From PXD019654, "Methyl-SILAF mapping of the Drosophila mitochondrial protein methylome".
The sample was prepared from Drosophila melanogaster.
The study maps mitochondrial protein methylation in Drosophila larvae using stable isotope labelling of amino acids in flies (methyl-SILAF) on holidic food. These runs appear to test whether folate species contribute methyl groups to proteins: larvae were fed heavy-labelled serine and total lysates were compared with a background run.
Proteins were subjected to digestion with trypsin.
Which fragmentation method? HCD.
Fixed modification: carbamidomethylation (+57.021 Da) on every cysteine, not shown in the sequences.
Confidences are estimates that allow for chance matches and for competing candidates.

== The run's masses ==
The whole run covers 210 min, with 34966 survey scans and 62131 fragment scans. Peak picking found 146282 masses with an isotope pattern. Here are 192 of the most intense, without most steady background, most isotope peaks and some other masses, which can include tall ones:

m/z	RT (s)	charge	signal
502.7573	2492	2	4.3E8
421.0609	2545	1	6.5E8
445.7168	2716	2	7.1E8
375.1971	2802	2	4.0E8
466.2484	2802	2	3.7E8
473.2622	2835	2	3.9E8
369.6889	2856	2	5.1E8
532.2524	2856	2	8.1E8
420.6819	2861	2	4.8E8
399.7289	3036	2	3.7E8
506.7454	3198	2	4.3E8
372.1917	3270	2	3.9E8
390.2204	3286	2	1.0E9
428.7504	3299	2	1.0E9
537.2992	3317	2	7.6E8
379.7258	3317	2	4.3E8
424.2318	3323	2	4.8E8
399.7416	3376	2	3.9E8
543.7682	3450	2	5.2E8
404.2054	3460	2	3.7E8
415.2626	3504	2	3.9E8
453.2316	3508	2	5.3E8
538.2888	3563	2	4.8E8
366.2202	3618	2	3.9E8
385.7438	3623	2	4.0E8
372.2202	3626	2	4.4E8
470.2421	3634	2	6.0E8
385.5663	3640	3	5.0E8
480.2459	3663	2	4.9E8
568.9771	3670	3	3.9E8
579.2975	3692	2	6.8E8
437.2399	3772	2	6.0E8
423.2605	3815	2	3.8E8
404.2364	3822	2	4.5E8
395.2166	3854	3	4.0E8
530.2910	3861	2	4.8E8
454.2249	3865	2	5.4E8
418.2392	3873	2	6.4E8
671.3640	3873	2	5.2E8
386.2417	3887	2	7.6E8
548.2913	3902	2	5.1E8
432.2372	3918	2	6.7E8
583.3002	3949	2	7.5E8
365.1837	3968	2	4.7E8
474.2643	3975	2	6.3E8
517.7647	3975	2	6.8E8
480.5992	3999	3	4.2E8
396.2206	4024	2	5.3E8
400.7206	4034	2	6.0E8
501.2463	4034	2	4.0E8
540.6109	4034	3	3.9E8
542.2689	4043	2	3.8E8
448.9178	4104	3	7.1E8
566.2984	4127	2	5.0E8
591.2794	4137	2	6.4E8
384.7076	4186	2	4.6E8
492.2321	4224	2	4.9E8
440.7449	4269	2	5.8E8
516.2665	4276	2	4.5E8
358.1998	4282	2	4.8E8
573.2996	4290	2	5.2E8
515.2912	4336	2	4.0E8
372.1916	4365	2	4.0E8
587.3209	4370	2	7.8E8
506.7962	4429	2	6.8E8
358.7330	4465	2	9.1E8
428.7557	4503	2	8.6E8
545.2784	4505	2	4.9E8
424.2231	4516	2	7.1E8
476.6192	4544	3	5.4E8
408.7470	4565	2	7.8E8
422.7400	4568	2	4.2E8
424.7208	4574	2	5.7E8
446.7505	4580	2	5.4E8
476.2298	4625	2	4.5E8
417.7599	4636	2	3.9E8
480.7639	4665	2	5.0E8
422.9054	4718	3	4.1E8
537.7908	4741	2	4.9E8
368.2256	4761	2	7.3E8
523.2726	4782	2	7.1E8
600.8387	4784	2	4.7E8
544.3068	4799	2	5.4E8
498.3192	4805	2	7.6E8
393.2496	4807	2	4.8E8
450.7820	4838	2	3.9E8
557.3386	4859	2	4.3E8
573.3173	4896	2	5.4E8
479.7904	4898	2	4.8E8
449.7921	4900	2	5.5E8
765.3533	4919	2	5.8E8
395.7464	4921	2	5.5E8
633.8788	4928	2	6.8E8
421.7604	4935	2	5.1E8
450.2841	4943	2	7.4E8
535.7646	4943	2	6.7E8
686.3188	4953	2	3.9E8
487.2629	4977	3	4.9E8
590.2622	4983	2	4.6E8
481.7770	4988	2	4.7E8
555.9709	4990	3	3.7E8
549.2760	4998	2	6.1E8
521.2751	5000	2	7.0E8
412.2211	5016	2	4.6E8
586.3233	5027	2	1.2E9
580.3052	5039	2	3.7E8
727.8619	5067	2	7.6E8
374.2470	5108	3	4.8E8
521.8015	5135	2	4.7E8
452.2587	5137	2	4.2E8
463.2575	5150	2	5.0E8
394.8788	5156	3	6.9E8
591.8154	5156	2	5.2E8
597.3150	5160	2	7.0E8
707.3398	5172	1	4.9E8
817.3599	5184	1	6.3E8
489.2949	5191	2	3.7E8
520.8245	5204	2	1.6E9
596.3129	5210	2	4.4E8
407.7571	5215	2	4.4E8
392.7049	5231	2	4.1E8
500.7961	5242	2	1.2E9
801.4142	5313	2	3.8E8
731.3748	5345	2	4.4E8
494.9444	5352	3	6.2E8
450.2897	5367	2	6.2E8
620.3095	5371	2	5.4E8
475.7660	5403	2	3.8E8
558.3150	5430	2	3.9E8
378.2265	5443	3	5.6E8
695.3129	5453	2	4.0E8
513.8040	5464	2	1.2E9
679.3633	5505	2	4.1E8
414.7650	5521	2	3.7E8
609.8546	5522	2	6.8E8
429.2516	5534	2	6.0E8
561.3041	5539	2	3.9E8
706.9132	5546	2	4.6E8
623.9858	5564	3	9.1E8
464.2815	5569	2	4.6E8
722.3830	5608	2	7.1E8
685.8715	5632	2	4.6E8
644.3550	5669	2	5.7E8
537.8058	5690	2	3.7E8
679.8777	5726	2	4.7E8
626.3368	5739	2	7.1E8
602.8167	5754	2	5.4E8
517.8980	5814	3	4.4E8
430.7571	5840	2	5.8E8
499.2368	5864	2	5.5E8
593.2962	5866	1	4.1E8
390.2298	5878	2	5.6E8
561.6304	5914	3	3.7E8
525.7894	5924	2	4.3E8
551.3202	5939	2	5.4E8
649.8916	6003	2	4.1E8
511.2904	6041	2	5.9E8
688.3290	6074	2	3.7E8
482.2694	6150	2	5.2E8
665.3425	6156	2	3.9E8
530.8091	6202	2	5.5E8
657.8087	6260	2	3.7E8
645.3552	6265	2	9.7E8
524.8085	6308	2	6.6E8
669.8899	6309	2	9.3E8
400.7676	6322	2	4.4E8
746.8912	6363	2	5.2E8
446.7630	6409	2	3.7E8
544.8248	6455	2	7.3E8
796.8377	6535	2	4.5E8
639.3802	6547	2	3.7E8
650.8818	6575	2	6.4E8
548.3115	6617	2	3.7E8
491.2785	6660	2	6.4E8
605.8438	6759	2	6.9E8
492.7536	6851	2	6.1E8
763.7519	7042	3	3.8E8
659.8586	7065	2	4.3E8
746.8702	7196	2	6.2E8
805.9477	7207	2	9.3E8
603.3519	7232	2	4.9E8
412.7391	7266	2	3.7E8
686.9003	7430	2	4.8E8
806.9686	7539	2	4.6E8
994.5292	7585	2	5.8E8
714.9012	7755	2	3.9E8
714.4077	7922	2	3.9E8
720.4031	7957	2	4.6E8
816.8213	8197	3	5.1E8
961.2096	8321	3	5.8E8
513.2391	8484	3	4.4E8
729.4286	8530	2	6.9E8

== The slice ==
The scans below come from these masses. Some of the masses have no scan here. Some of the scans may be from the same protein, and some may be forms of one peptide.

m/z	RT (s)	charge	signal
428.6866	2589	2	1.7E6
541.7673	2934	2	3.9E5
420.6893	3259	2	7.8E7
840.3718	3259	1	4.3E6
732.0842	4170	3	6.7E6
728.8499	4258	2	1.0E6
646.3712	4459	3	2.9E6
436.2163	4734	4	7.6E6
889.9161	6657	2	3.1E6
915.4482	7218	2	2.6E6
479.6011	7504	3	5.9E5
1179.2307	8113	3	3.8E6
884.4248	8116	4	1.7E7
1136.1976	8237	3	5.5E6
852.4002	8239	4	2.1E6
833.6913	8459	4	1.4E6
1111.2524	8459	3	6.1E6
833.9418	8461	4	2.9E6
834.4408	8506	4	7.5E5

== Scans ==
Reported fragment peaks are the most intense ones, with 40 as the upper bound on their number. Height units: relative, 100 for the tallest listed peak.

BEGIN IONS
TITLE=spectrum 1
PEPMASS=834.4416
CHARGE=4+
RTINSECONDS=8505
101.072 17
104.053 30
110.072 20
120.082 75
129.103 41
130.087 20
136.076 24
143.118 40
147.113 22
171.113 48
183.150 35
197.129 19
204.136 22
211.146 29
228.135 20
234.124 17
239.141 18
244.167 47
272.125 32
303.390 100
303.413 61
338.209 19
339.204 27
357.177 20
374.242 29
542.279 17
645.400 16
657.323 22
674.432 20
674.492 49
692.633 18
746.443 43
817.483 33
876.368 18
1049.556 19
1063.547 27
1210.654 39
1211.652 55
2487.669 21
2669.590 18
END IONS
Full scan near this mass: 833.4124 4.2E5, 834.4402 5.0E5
Proposed peptides:
1. EAALGTNPLSLGANATNGDKFLLDMATTAVAVGK with an M+3 precursor, probability 70%
2. EAALGTNPLSLGANATN[Deamidated]GDKFLLDMATTAVAVGK with an M+2 precursor, probability 15%
A deamidated peptide is hard to tell from a heavier isotope of the unmodified one.
Source protein: FI03684p (CG10512-RA, B5RIN9)
Peak assignments for the first candidate: 120.082 -> imm. F; 746.443 -> y8; 129.103 -> y1-18; 817.483 -> y9; 272.125 -> b3; 104.053 -> imm. M; 374.242 -> y4; 1063.547 -> y11; 204.136 -> y2; 147.113 -> y1; 657.323 -> b7; 130.087 -> y1-17; 228.135 -> int AVG; 1049.556 -> b11-18; 645.400 -> y7

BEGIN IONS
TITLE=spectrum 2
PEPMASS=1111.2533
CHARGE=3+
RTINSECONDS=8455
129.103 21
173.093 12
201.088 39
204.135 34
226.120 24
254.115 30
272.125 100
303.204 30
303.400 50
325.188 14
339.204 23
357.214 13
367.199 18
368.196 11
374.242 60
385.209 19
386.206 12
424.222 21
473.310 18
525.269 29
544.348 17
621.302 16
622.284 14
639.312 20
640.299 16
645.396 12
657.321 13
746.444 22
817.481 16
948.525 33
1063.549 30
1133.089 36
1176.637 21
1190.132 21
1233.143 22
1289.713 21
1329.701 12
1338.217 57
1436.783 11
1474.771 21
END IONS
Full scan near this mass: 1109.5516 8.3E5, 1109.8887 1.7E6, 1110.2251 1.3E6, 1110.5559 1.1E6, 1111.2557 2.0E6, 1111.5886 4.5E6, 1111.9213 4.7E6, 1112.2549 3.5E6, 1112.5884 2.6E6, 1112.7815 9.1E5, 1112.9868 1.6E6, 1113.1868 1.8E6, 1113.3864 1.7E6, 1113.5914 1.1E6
Proposed peptides:
1. EAALGTNPLSLGANATNGDKFLLDMATTAVAVGK, probability 99%
Source protein: FI03684p (CG10512-RA, B5RIN9)
Peak assignments: 272.125 -> b3; 374.242 -> y4; 1338.217 -> y27^2; 201.088 -> b2; 1133.089 -> y23^2; 204.135 -> y2; 948.525 -> y10; 254.115 -> b3-18; 303.204 -> y3; 1063.549 -> y11; 525.269 -> b6-18; 1233.143 -> y25^2; 746.444 -> y8; 1289.713 -> y13; 424.222 -> b5-18; 1176.637 -> y12; 129.103 -> y1-18; 639.312 -> b7-18; 385.209 -> b4; 367.199 -> b4-18; 473.310 -> y5; 544.348 -> y6; 817.481 -> y9; 640.299 -> b7-17; 325.188 -> int NPL; 357.214 -> y4-17; 657.321 -> b7; 645.396 -> y7; 1329.701 -> y27-17^2; 173.093 -> a2; 386.206 -> int LGTN; 1436.783 -> y14

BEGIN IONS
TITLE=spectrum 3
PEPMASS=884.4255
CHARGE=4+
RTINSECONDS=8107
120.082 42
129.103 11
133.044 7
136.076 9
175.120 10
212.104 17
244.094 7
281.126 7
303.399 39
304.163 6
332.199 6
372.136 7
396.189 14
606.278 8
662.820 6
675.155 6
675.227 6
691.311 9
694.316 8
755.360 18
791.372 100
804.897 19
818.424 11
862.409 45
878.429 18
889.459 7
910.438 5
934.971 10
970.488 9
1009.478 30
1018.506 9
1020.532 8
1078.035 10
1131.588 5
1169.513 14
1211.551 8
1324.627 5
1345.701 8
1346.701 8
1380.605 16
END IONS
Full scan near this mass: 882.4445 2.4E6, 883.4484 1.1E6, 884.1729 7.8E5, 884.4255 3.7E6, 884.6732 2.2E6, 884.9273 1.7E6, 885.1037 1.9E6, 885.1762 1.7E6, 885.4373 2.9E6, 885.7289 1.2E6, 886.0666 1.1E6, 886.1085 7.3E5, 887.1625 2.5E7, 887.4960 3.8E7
Proposed peptides:
1. KWTHAGADSAADLGQVFIAVDPNCFAPNFEER with an M+1 precursor, probability 90%
Source protein: FI03684p (CG10512-RA, B5RIN9)
Peak assignments: 791.372 -> y6; 862.409 -> y7; 120.082 -> imm. F; 1009.478 -> y8; 804.897 -> b16^2; 878.429 -> b17^2; 755.360 -> b15^2; 212.104 -> int PN; 1380.605 -> y11; 396.189 -> y6^2; 1169.513 -> y9; 175.120 -> y1; 934.971 -> b18^2; 970.488 -> b19^2; 606.278 -> b12^2; 694.316 -> y5; 1211.551 -> b12; 244.094 -> int GAD; 133.044 -> imm. C(cam); 372.136 -> int PNC; 662.820 -> b13^2; 304.163 -> y2; 332.199 -> int FIA; 1324.627 -> b13

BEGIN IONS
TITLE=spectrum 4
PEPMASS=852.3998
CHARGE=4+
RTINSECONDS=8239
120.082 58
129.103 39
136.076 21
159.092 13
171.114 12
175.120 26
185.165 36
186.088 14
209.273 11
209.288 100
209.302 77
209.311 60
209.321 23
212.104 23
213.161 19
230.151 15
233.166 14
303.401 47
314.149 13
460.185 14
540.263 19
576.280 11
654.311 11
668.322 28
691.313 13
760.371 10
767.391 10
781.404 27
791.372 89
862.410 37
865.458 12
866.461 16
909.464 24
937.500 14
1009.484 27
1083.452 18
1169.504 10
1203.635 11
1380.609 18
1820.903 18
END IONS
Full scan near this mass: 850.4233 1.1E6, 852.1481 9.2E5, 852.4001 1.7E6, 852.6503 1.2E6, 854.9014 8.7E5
Proposed peptides:
1. WTHAGADSAADLGQVFIAVDPNCFAPNFEER with an M+1 precursor, probability 90%
Source protein: FI03684p (CG10512-RA, B5RIN9)
Peak assignments: 791.372 -> y6; 120.082 -> imm. F; 862.410 -> y7; 1009.484 -> y8; 175.120 -> y1; 1380.609 -> y11; 1083.452 -> b11; 691.313 -> b14^2; 159.092 -> imm. W; 1169.504 -> y9

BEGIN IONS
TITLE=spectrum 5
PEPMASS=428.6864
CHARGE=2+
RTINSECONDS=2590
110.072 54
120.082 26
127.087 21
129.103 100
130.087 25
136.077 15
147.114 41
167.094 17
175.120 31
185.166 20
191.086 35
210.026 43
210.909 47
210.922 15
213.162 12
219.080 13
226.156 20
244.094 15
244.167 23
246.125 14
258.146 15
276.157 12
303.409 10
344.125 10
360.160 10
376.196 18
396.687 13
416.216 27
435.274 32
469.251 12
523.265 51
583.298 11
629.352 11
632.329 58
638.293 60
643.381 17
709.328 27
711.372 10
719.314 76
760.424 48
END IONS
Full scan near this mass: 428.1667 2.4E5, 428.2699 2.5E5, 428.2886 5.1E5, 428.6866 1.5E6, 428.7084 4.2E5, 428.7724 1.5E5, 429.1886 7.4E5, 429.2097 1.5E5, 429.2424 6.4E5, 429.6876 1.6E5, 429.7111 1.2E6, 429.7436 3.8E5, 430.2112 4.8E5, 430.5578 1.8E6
Proposed peptides:
1. M[Oxidation]ADFNSR, probability 99%
Source protein: FI03684p (CG10512-RA, B5RIN9)
Peak assignments: 638.293 -> y5; 523.265 -> y4; 191.086 -> a2; 175.120 -> y1; 709.328 -> y6; 120.082 -> imm. F; 376.196 -> y3; 219.080 -> b2; 396.687 -> precursor-64^2

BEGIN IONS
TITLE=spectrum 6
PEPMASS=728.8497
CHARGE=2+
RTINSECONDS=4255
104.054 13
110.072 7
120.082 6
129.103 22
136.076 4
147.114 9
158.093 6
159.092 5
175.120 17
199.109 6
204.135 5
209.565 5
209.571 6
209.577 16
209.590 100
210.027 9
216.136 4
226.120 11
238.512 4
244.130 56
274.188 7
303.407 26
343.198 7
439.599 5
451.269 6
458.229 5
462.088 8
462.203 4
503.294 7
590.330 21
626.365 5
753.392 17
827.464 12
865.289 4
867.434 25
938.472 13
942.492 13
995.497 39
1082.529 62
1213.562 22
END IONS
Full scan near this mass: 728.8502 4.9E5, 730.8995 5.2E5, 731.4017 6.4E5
Proposed peptides:
1. SGVMSGANYSTQVR, probability 99%
Source protein: FI03684p (CG10512-RA, B5RIN9)
Peak assignments: 1082.529 -> y10; 244.130 -> b3; 995.497 -> y9; 867.434 -> y7; 1213.562 -> y11; 590.330 -> y5; 753.392 -> y6; 175.120 -> y1; 104.054 -> imm. M; 938.472 -> y8; 226.120 -> b3-18; 274.188 -> y2; 503.294 -> y4; 158.093 -> y1-17; 136.076 -> imm. Y; 462.203 -> b5; 216.136 -> a3

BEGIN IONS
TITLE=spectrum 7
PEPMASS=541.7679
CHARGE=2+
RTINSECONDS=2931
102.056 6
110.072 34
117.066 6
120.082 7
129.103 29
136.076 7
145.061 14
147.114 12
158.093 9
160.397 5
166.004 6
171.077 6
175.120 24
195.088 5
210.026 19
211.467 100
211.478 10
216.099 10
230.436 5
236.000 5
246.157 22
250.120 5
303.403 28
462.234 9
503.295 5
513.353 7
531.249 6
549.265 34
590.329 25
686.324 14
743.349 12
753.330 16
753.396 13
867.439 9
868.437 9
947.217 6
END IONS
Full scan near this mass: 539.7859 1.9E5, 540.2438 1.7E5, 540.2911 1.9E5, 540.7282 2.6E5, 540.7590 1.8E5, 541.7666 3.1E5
Compared with scan 6, this peptide measures about 374.16 Da lighter. The peaks in common include scan 6's y1, y4, y5, y6 and y7.
Proposed peptides:
1. SGANYSTQVR, probability 99%
Source protein: FI03684p (CG10512-RA, B5RIN9)
Peak assignments: 590.329 -> y5; 175.120 -> y1; 145.061 -> b2; 753.396 -> y6; 216.099 -> b3; 868.437 -> y7 M+1; 158.093 -> y1-17; 867.439 -> y7; 136.076 -> imm. Y; 117.066 -> a2; 503.295 -> y4

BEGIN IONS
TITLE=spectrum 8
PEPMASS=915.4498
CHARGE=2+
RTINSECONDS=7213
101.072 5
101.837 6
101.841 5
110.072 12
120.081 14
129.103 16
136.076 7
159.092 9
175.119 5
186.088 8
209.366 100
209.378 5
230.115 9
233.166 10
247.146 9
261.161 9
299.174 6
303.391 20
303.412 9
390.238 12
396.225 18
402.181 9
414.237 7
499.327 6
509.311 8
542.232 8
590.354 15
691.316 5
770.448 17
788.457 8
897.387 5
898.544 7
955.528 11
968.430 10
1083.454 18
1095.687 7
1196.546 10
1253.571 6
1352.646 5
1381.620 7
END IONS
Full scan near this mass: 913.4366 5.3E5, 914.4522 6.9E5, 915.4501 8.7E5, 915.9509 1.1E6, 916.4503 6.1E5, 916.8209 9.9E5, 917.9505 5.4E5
Proposed peptides:
1. WTHAGADSAADLGQVFIA, probability 90%
Source protein: FI03684p (CG10512-RA, B5RIN9)
Peak assignments: 1083.454 -> b11; 120.081 -> imm. F; 110.072 -> imm. H; 968.430 -> b10; 1196.546 -> b12; 230.115 -> int SAA; 159.092 -> imm. W; 542.232 -> b11^2; 1381.620 -> b14; 299.174 -> int LGQ; 1253.571 -> b13; 101.072 -> imm. Q; 897.387 -> b9; 691.316 -> b14^2

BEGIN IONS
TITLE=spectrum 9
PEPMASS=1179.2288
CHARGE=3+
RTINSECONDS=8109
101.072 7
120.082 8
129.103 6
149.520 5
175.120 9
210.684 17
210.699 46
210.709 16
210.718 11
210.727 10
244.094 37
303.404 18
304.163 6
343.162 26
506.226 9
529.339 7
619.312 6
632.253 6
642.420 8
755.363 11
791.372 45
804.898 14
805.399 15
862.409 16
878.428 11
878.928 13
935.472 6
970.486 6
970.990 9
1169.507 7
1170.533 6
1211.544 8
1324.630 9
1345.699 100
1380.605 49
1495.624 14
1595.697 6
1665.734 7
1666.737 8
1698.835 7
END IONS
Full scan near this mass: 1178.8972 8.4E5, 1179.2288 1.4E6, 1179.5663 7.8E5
Proposed peptides:
1. KWTHAGADSAADLGQVFIAVDPNCFAPNFEER with an M+2 precursor, probability 90%
Source protein: FI03684p (CG10512-RA, B5RIN9)
Peak assignments: 1380.605 -> y11; 791.372 -> y6; 244.094 -> int GAD; 862.409 -> y7; 805.399 -> b16^2 M+1; 1495.624 -> y12; 804.898 -> b16^2; 878.928 -> b17^2 M+1; 755.363 -> b15^2; 878.428 -> b17^2; 970.990 -> b19^2 M+1; 1324.630 -> b13; 175.120 -> y1; 1666.737 -> y14 M+1; 1211.544 -> b12; 120.082 -> imm. F; 1169.507 -> y9; 101.072 -> imm. Q; 1665.734 -> y14; 304.163 -> y2; 970.486 -> b19^2

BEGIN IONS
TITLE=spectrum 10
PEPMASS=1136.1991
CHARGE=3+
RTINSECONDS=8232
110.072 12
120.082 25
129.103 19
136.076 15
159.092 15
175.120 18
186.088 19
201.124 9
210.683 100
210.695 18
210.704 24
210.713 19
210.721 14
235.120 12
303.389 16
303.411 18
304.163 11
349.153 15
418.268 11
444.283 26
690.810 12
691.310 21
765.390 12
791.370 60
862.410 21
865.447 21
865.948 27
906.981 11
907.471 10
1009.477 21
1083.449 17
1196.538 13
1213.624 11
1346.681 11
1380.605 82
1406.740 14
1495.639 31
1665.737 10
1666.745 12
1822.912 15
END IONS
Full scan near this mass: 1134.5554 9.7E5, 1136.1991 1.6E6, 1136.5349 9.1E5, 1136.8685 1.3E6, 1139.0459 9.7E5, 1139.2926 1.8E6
Proposed peptides:
1. WTHAGADSAADLGQVFIAVDPNCFAPNFEER with an M+1 precursor, probability 90%
Source protein: FI03684p (CG10512-RA, B5RIN9)
Peak assignments: 1380.605 -> y11; 791.370 -> y6; 1495.639 -> y12; 120.082 -> imm. F; 691.310 -> b14^2; 1009.477 -> y8; 862.410 -> y7; 186.088 -> int GQ; 175.120 -> y1; 1083.449 -> b11; 159.092 -> imm. W; 1196.538 -> b12; 110.072 -> imm. H; 1666.745 -> y14 M+1; 690.810 -> y11^2; 304.163 -> y2; 1665.737 -> y14

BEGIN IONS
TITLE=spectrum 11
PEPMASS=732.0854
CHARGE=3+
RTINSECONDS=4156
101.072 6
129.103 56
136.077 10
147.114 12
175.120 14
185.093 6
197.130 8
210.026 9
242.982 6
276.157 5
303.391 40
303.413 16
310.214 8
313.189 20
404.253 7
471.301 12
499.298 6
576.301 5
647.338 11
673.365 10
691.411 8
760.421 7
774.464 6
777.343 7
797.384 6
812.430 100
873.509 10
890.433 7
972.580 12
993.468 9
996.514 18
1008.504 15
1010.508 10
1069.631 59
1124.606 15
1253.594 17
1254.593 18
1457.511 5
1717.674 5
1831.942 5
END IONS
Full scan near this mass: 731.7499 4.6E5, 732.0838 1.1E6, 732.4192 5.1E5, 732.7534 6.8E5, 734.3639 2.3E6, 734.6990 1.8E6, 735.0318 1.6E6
Proposed peptides:
1. LRGATPTDPSKPVLLAGDKEK with an M+1 precursor, probability 99%
Source protein: FI03684p (CG10512-RA, B5RIN9)
Peak assignments: 812.430 -> b8; 1069.631 -> y10; 129.103 -> y1-18; 313.189 -> int PSK; 996.514 -> b10; 1124.606 -> b11; 147.114 -> y1; 972.580 -> y9; 647.338 -> y6; 873.509 -> y8; 197.130 -> int PV; 691.411 -> y13^2; 310.214 -> int PVL; 760.421 -> y7; 404.253 -> y3; 185.093 -> int PS; 499.298 -> b5; 276.157 -> y2; 576.301 -> y5

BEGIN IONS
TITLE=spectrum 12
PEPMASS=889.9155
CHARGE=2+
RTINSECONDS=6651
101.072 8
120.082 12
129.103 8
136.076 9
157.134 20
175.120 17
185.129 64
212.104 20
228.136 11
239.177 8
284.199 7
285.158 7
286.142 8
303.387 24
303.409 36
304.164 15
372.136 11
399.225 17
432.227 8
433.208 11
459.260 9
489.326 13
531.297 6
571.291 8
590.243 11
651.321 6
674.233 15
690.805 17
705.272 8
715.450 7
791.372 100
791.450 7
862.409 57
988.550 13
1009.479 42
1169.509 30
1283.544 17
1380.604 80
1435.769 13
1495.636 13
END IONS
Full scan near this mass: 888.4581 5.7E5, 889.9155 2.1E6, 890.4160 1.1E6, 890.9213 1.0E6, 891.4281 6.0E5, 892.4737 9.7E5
Proposed peptides:
1. IAVDPNCFAPNFEER, probability 99%
Source protein: FI03684p (CG10512-RA, B5RIN9)
Peak assignments: 791.372 -> y6; 1380.604 -> y11; 185.129 -> b2; 862.409 -> y7; 1009.479 -> y8; 1169.509 -> y9; 212.104 -> int PN; 157.134 -> a2; 175.120 -> y1; 399.225 -> b4; 690.805 -> y11^2; 1283.544 -> y10; 304.164 -> y2; 1495.636 -> y12; 120.082 -> imm. F; 372.136 -> int PNC; 590.243 -> int PNCFA; 433.208 -> y3; 286.142 -> int AVD; 284.199 -> b3

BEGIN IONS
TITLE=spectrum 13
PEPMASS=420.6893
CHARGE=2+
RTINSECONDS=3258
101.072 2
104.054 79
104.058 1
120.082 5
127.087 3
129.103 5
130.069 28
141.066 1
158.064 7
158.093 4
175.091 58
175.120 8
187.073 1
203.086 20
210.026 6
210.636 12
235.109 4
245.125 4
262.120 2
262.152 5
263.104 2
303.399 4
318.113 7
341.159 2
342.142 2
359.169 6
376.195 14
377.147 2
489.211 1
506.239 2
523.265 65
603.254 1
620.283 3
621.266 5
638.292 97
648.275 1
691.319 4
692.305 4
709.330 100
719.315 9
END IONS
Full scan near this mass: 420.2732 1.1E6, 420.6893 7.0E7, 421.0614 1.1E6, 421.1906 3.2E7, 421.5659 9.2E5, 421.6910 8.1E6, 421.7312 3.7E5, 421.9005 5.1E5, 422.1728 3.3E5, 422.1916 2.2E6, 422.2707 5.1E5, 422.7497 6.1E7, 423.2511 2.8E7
Relative to scan 5, this peptide measures about 15.99 Da lighter. Shared peaks include scan 5's y1, y3, y4, y5 and y6. Shifted by that mass: scan 5's b2 to 203.086.
Proposed peptides:
1. MADFNSR, probability 99%
Source protein: FI03684p (CG10512-RA, B5RIN9)
Peak assignments: 709.330 -> y6; 638.292 -> y5; 104.054 -> imm. M; 523.265 -> y4; 175.091 -> a2; 203.086 -> b2; 376.195 -> y3; 175.120 -> y1; 318.113 -> b3; 359.169 -> y3-17; 262.152 -> y2; 621.266 -> y5-17; 120.082 -> imm. F; 235.109 -> int DF-28; 691.319 -> y6-18; 158.093 -> y1-17; 245.125 -> y2-17; 692.305 -> y6-17; 620.283 -> y5-18; 262.120 -> int FN; 263.104 -> int DF; 506.239 -> y4-17; 377.147 -> int DFN; 187.073 -> int AD

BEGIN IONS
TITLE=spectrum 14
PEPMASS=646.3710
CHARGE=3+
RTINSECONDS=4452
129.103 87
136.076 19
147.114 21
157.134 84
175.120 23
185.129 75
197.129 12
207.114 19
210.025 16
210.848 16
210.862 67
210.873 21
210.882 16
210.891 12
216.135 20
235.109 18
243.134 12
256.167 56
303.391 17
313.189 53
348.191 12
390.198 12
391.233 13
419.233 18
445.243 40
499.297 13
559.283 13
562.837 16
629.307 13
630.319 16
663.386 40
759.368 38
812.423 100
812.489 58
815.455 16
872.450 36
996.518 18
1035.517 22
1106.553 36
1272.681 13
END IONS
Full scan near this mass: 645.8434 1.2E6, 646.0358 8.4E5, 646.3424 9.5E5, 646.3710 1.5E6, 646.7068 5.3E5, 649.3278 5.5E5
Proposed peptides:
1. LRGATPTDPSKPVLLAGDK with an M+1 precursor, probability 90%
Source protein: FI03684p (CG10512-RA, B5RIN9)
Peak assignments: 812.423 -> b8; 129.103 -> y1-18; 812.489 -> y8; 147.114 -> y1; 996.518 -> b10; 562.837 -> y11^2; 499.297 -> b5; 390.198 -> y4

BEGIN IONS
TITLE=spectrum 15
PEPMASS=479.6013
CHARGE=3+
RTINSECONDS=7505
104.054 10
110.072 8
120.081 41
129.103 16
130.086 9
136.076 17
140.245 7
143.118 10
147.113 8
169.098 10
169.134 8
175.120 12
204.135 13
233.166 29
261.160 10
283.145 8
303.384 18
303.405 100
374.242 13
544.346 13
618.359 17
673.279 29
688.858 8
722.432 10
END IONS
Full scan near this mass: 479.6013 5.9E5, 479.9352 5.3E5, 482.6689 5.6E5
Proposed peptides:
1. FLLDMATTAVAVGK, probability 90%
Source protein: FI03684p (CG10512-RA, B5RIN9)
Peak assignments: 120.081 -> imm. F; 233.166 -> a2; 129.103 -> y1-18; 374.242 -> b3; 544.346 -> y6; 204.135 -> y2; 261.160 -> b2; 104.054 -> imm. M; 130.086 -> y1-17; 147.113 -> y1

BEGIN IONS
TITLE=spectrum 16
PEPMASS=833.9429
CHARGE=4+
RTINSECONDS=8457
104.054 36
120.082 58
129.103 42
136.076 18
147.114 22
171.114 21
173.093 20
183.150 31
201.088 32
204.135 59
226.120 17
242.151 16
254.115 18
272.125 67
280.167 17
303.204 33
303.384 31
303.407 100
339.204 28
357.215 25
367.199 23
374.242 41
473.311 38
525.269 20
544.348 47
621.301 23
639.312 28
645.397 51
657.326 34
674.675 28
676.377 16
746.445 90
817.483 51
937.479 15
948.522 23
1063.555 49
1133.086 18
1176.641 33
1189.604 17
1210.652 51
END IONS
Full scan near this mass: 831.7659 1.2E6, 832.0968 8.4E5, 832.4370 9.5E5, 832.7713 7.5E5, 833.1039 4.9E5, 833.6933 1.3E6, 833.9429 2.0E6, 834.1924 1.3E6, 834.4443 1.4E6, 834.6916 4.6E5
Proposed peptides:
1. EAALGTNPLSLGANATNGDKFLLDMATTAVAVGK with an M+1 precursor, probability 98%
Source protein: FI03684p (CG10512-RA, B5RIN9)
Peak assignments: 746.445 -> y8; 272.125 -> b3; 204.135 -> y2; 120.082 -> imm. F; 817.483 -> y9; 645.397 -> y7; 1063.555 -> y11; 544.348 -> y6; 129.103 -> y1-18; 374.242 -> y4; 473.311 -> y5; 104.054 -> imm. M; 657.326 -> b7; 1176.641 -> y12; 303.204 -> y3; 201.088 -> b2; 639.312 -> b7-18; 357.215 -> y4-17; 367.199 -> b4-18; 948.522 -> y10; 147.114 -> y1; 171.114 -> int LG; 525.269 -> b6-18; 173.093 -> a2; 1133.086 -> y23^2; 254.115 -> b3-18; 242.151 -> int ALG

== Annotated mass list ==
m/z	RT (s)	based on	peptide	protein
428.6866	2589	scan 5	M[Oxidation]ADFNSR	FI03684p (B5RIN9)
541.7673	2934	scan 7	SGANYSTQVR	FI03684p (B5RIN9)
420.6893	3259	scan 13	MADFNSR	FI03684p (B5RIN9)
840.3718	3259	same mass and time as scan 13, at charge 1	MADFNSR	FI03684p (B5RIN9)
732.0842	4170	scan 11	LRGATPTDPSKPVLLAGDKEK with an M+1 precursor	FI03684p (B5RIN9)
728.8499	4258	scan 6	SGVMSGANYSTQVR	FI03684p (B5RIN9)
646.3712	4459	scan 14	LRGATPTDPSKPVLLAGDK with an M+1 precursor	FI03684p (B5RIN9)
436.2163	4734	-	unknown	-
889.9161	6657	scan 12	IAVDPNCFAPNFEER	FI03684p (B5RIN9)
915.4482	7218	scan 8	WTHAGADSAADLGQVFIA	FI03684p (B5RIN9)
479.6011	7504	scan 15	FLLDMATTAVAVGK	FI03684p (B5RIN9)
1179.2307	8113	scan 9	KWTHAGADSAADLGQVFIAVDPNCFAPNFEER with an M+2 precursor	FI03684p (B5RIN9)
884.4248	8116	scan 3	KWTHAGADSAADLGQVFIAVDPNCFAPNFEER with an M+1 precursor	FI03684p (B5RIN9)
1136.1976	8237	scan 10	WTHAGADSAADLGQVFIAVDPNCFAPNFEER with an M+1 precursor	FI03684p (B5RIN9)
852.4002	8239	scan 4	WTHAGADSAADLGQVFIAVDPNCFAPNFEER with an M+1 precursor	FI03684p (B5RIN9)
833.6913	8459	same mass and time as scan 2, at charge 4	EAALGTNPLSLGANATNGDKFLLDMATTAVAVGK	FI03684p (B5RIN9)
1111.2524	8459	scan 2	EAALGTNPLSLGANATNGDKFLLDMATTAVAVGK	FI03684p (B5RIN9)
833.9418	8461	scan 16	EAALGTNPLSLGANATNGDKFLLDMATTAVAVGK with an M+1 precursor	FI03684p (B5RIN9)
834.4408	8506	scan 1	EAALGTNPLSLGANATNGDKFLLDMATTAVAVGK with an M+3 precursor (uncertain)	FI03684p (B5RIN9)

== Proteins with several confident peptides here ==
- Scans 1, 2, 3, 4, 5, 6, 7, 8, 9, 10, 11, 12, 13, 14, 15 and 16: 11 peptides of FI03684p (CG10512-RA, B5RIN9). These scans cover residues 299-332 and 393-466 of its 503 residues.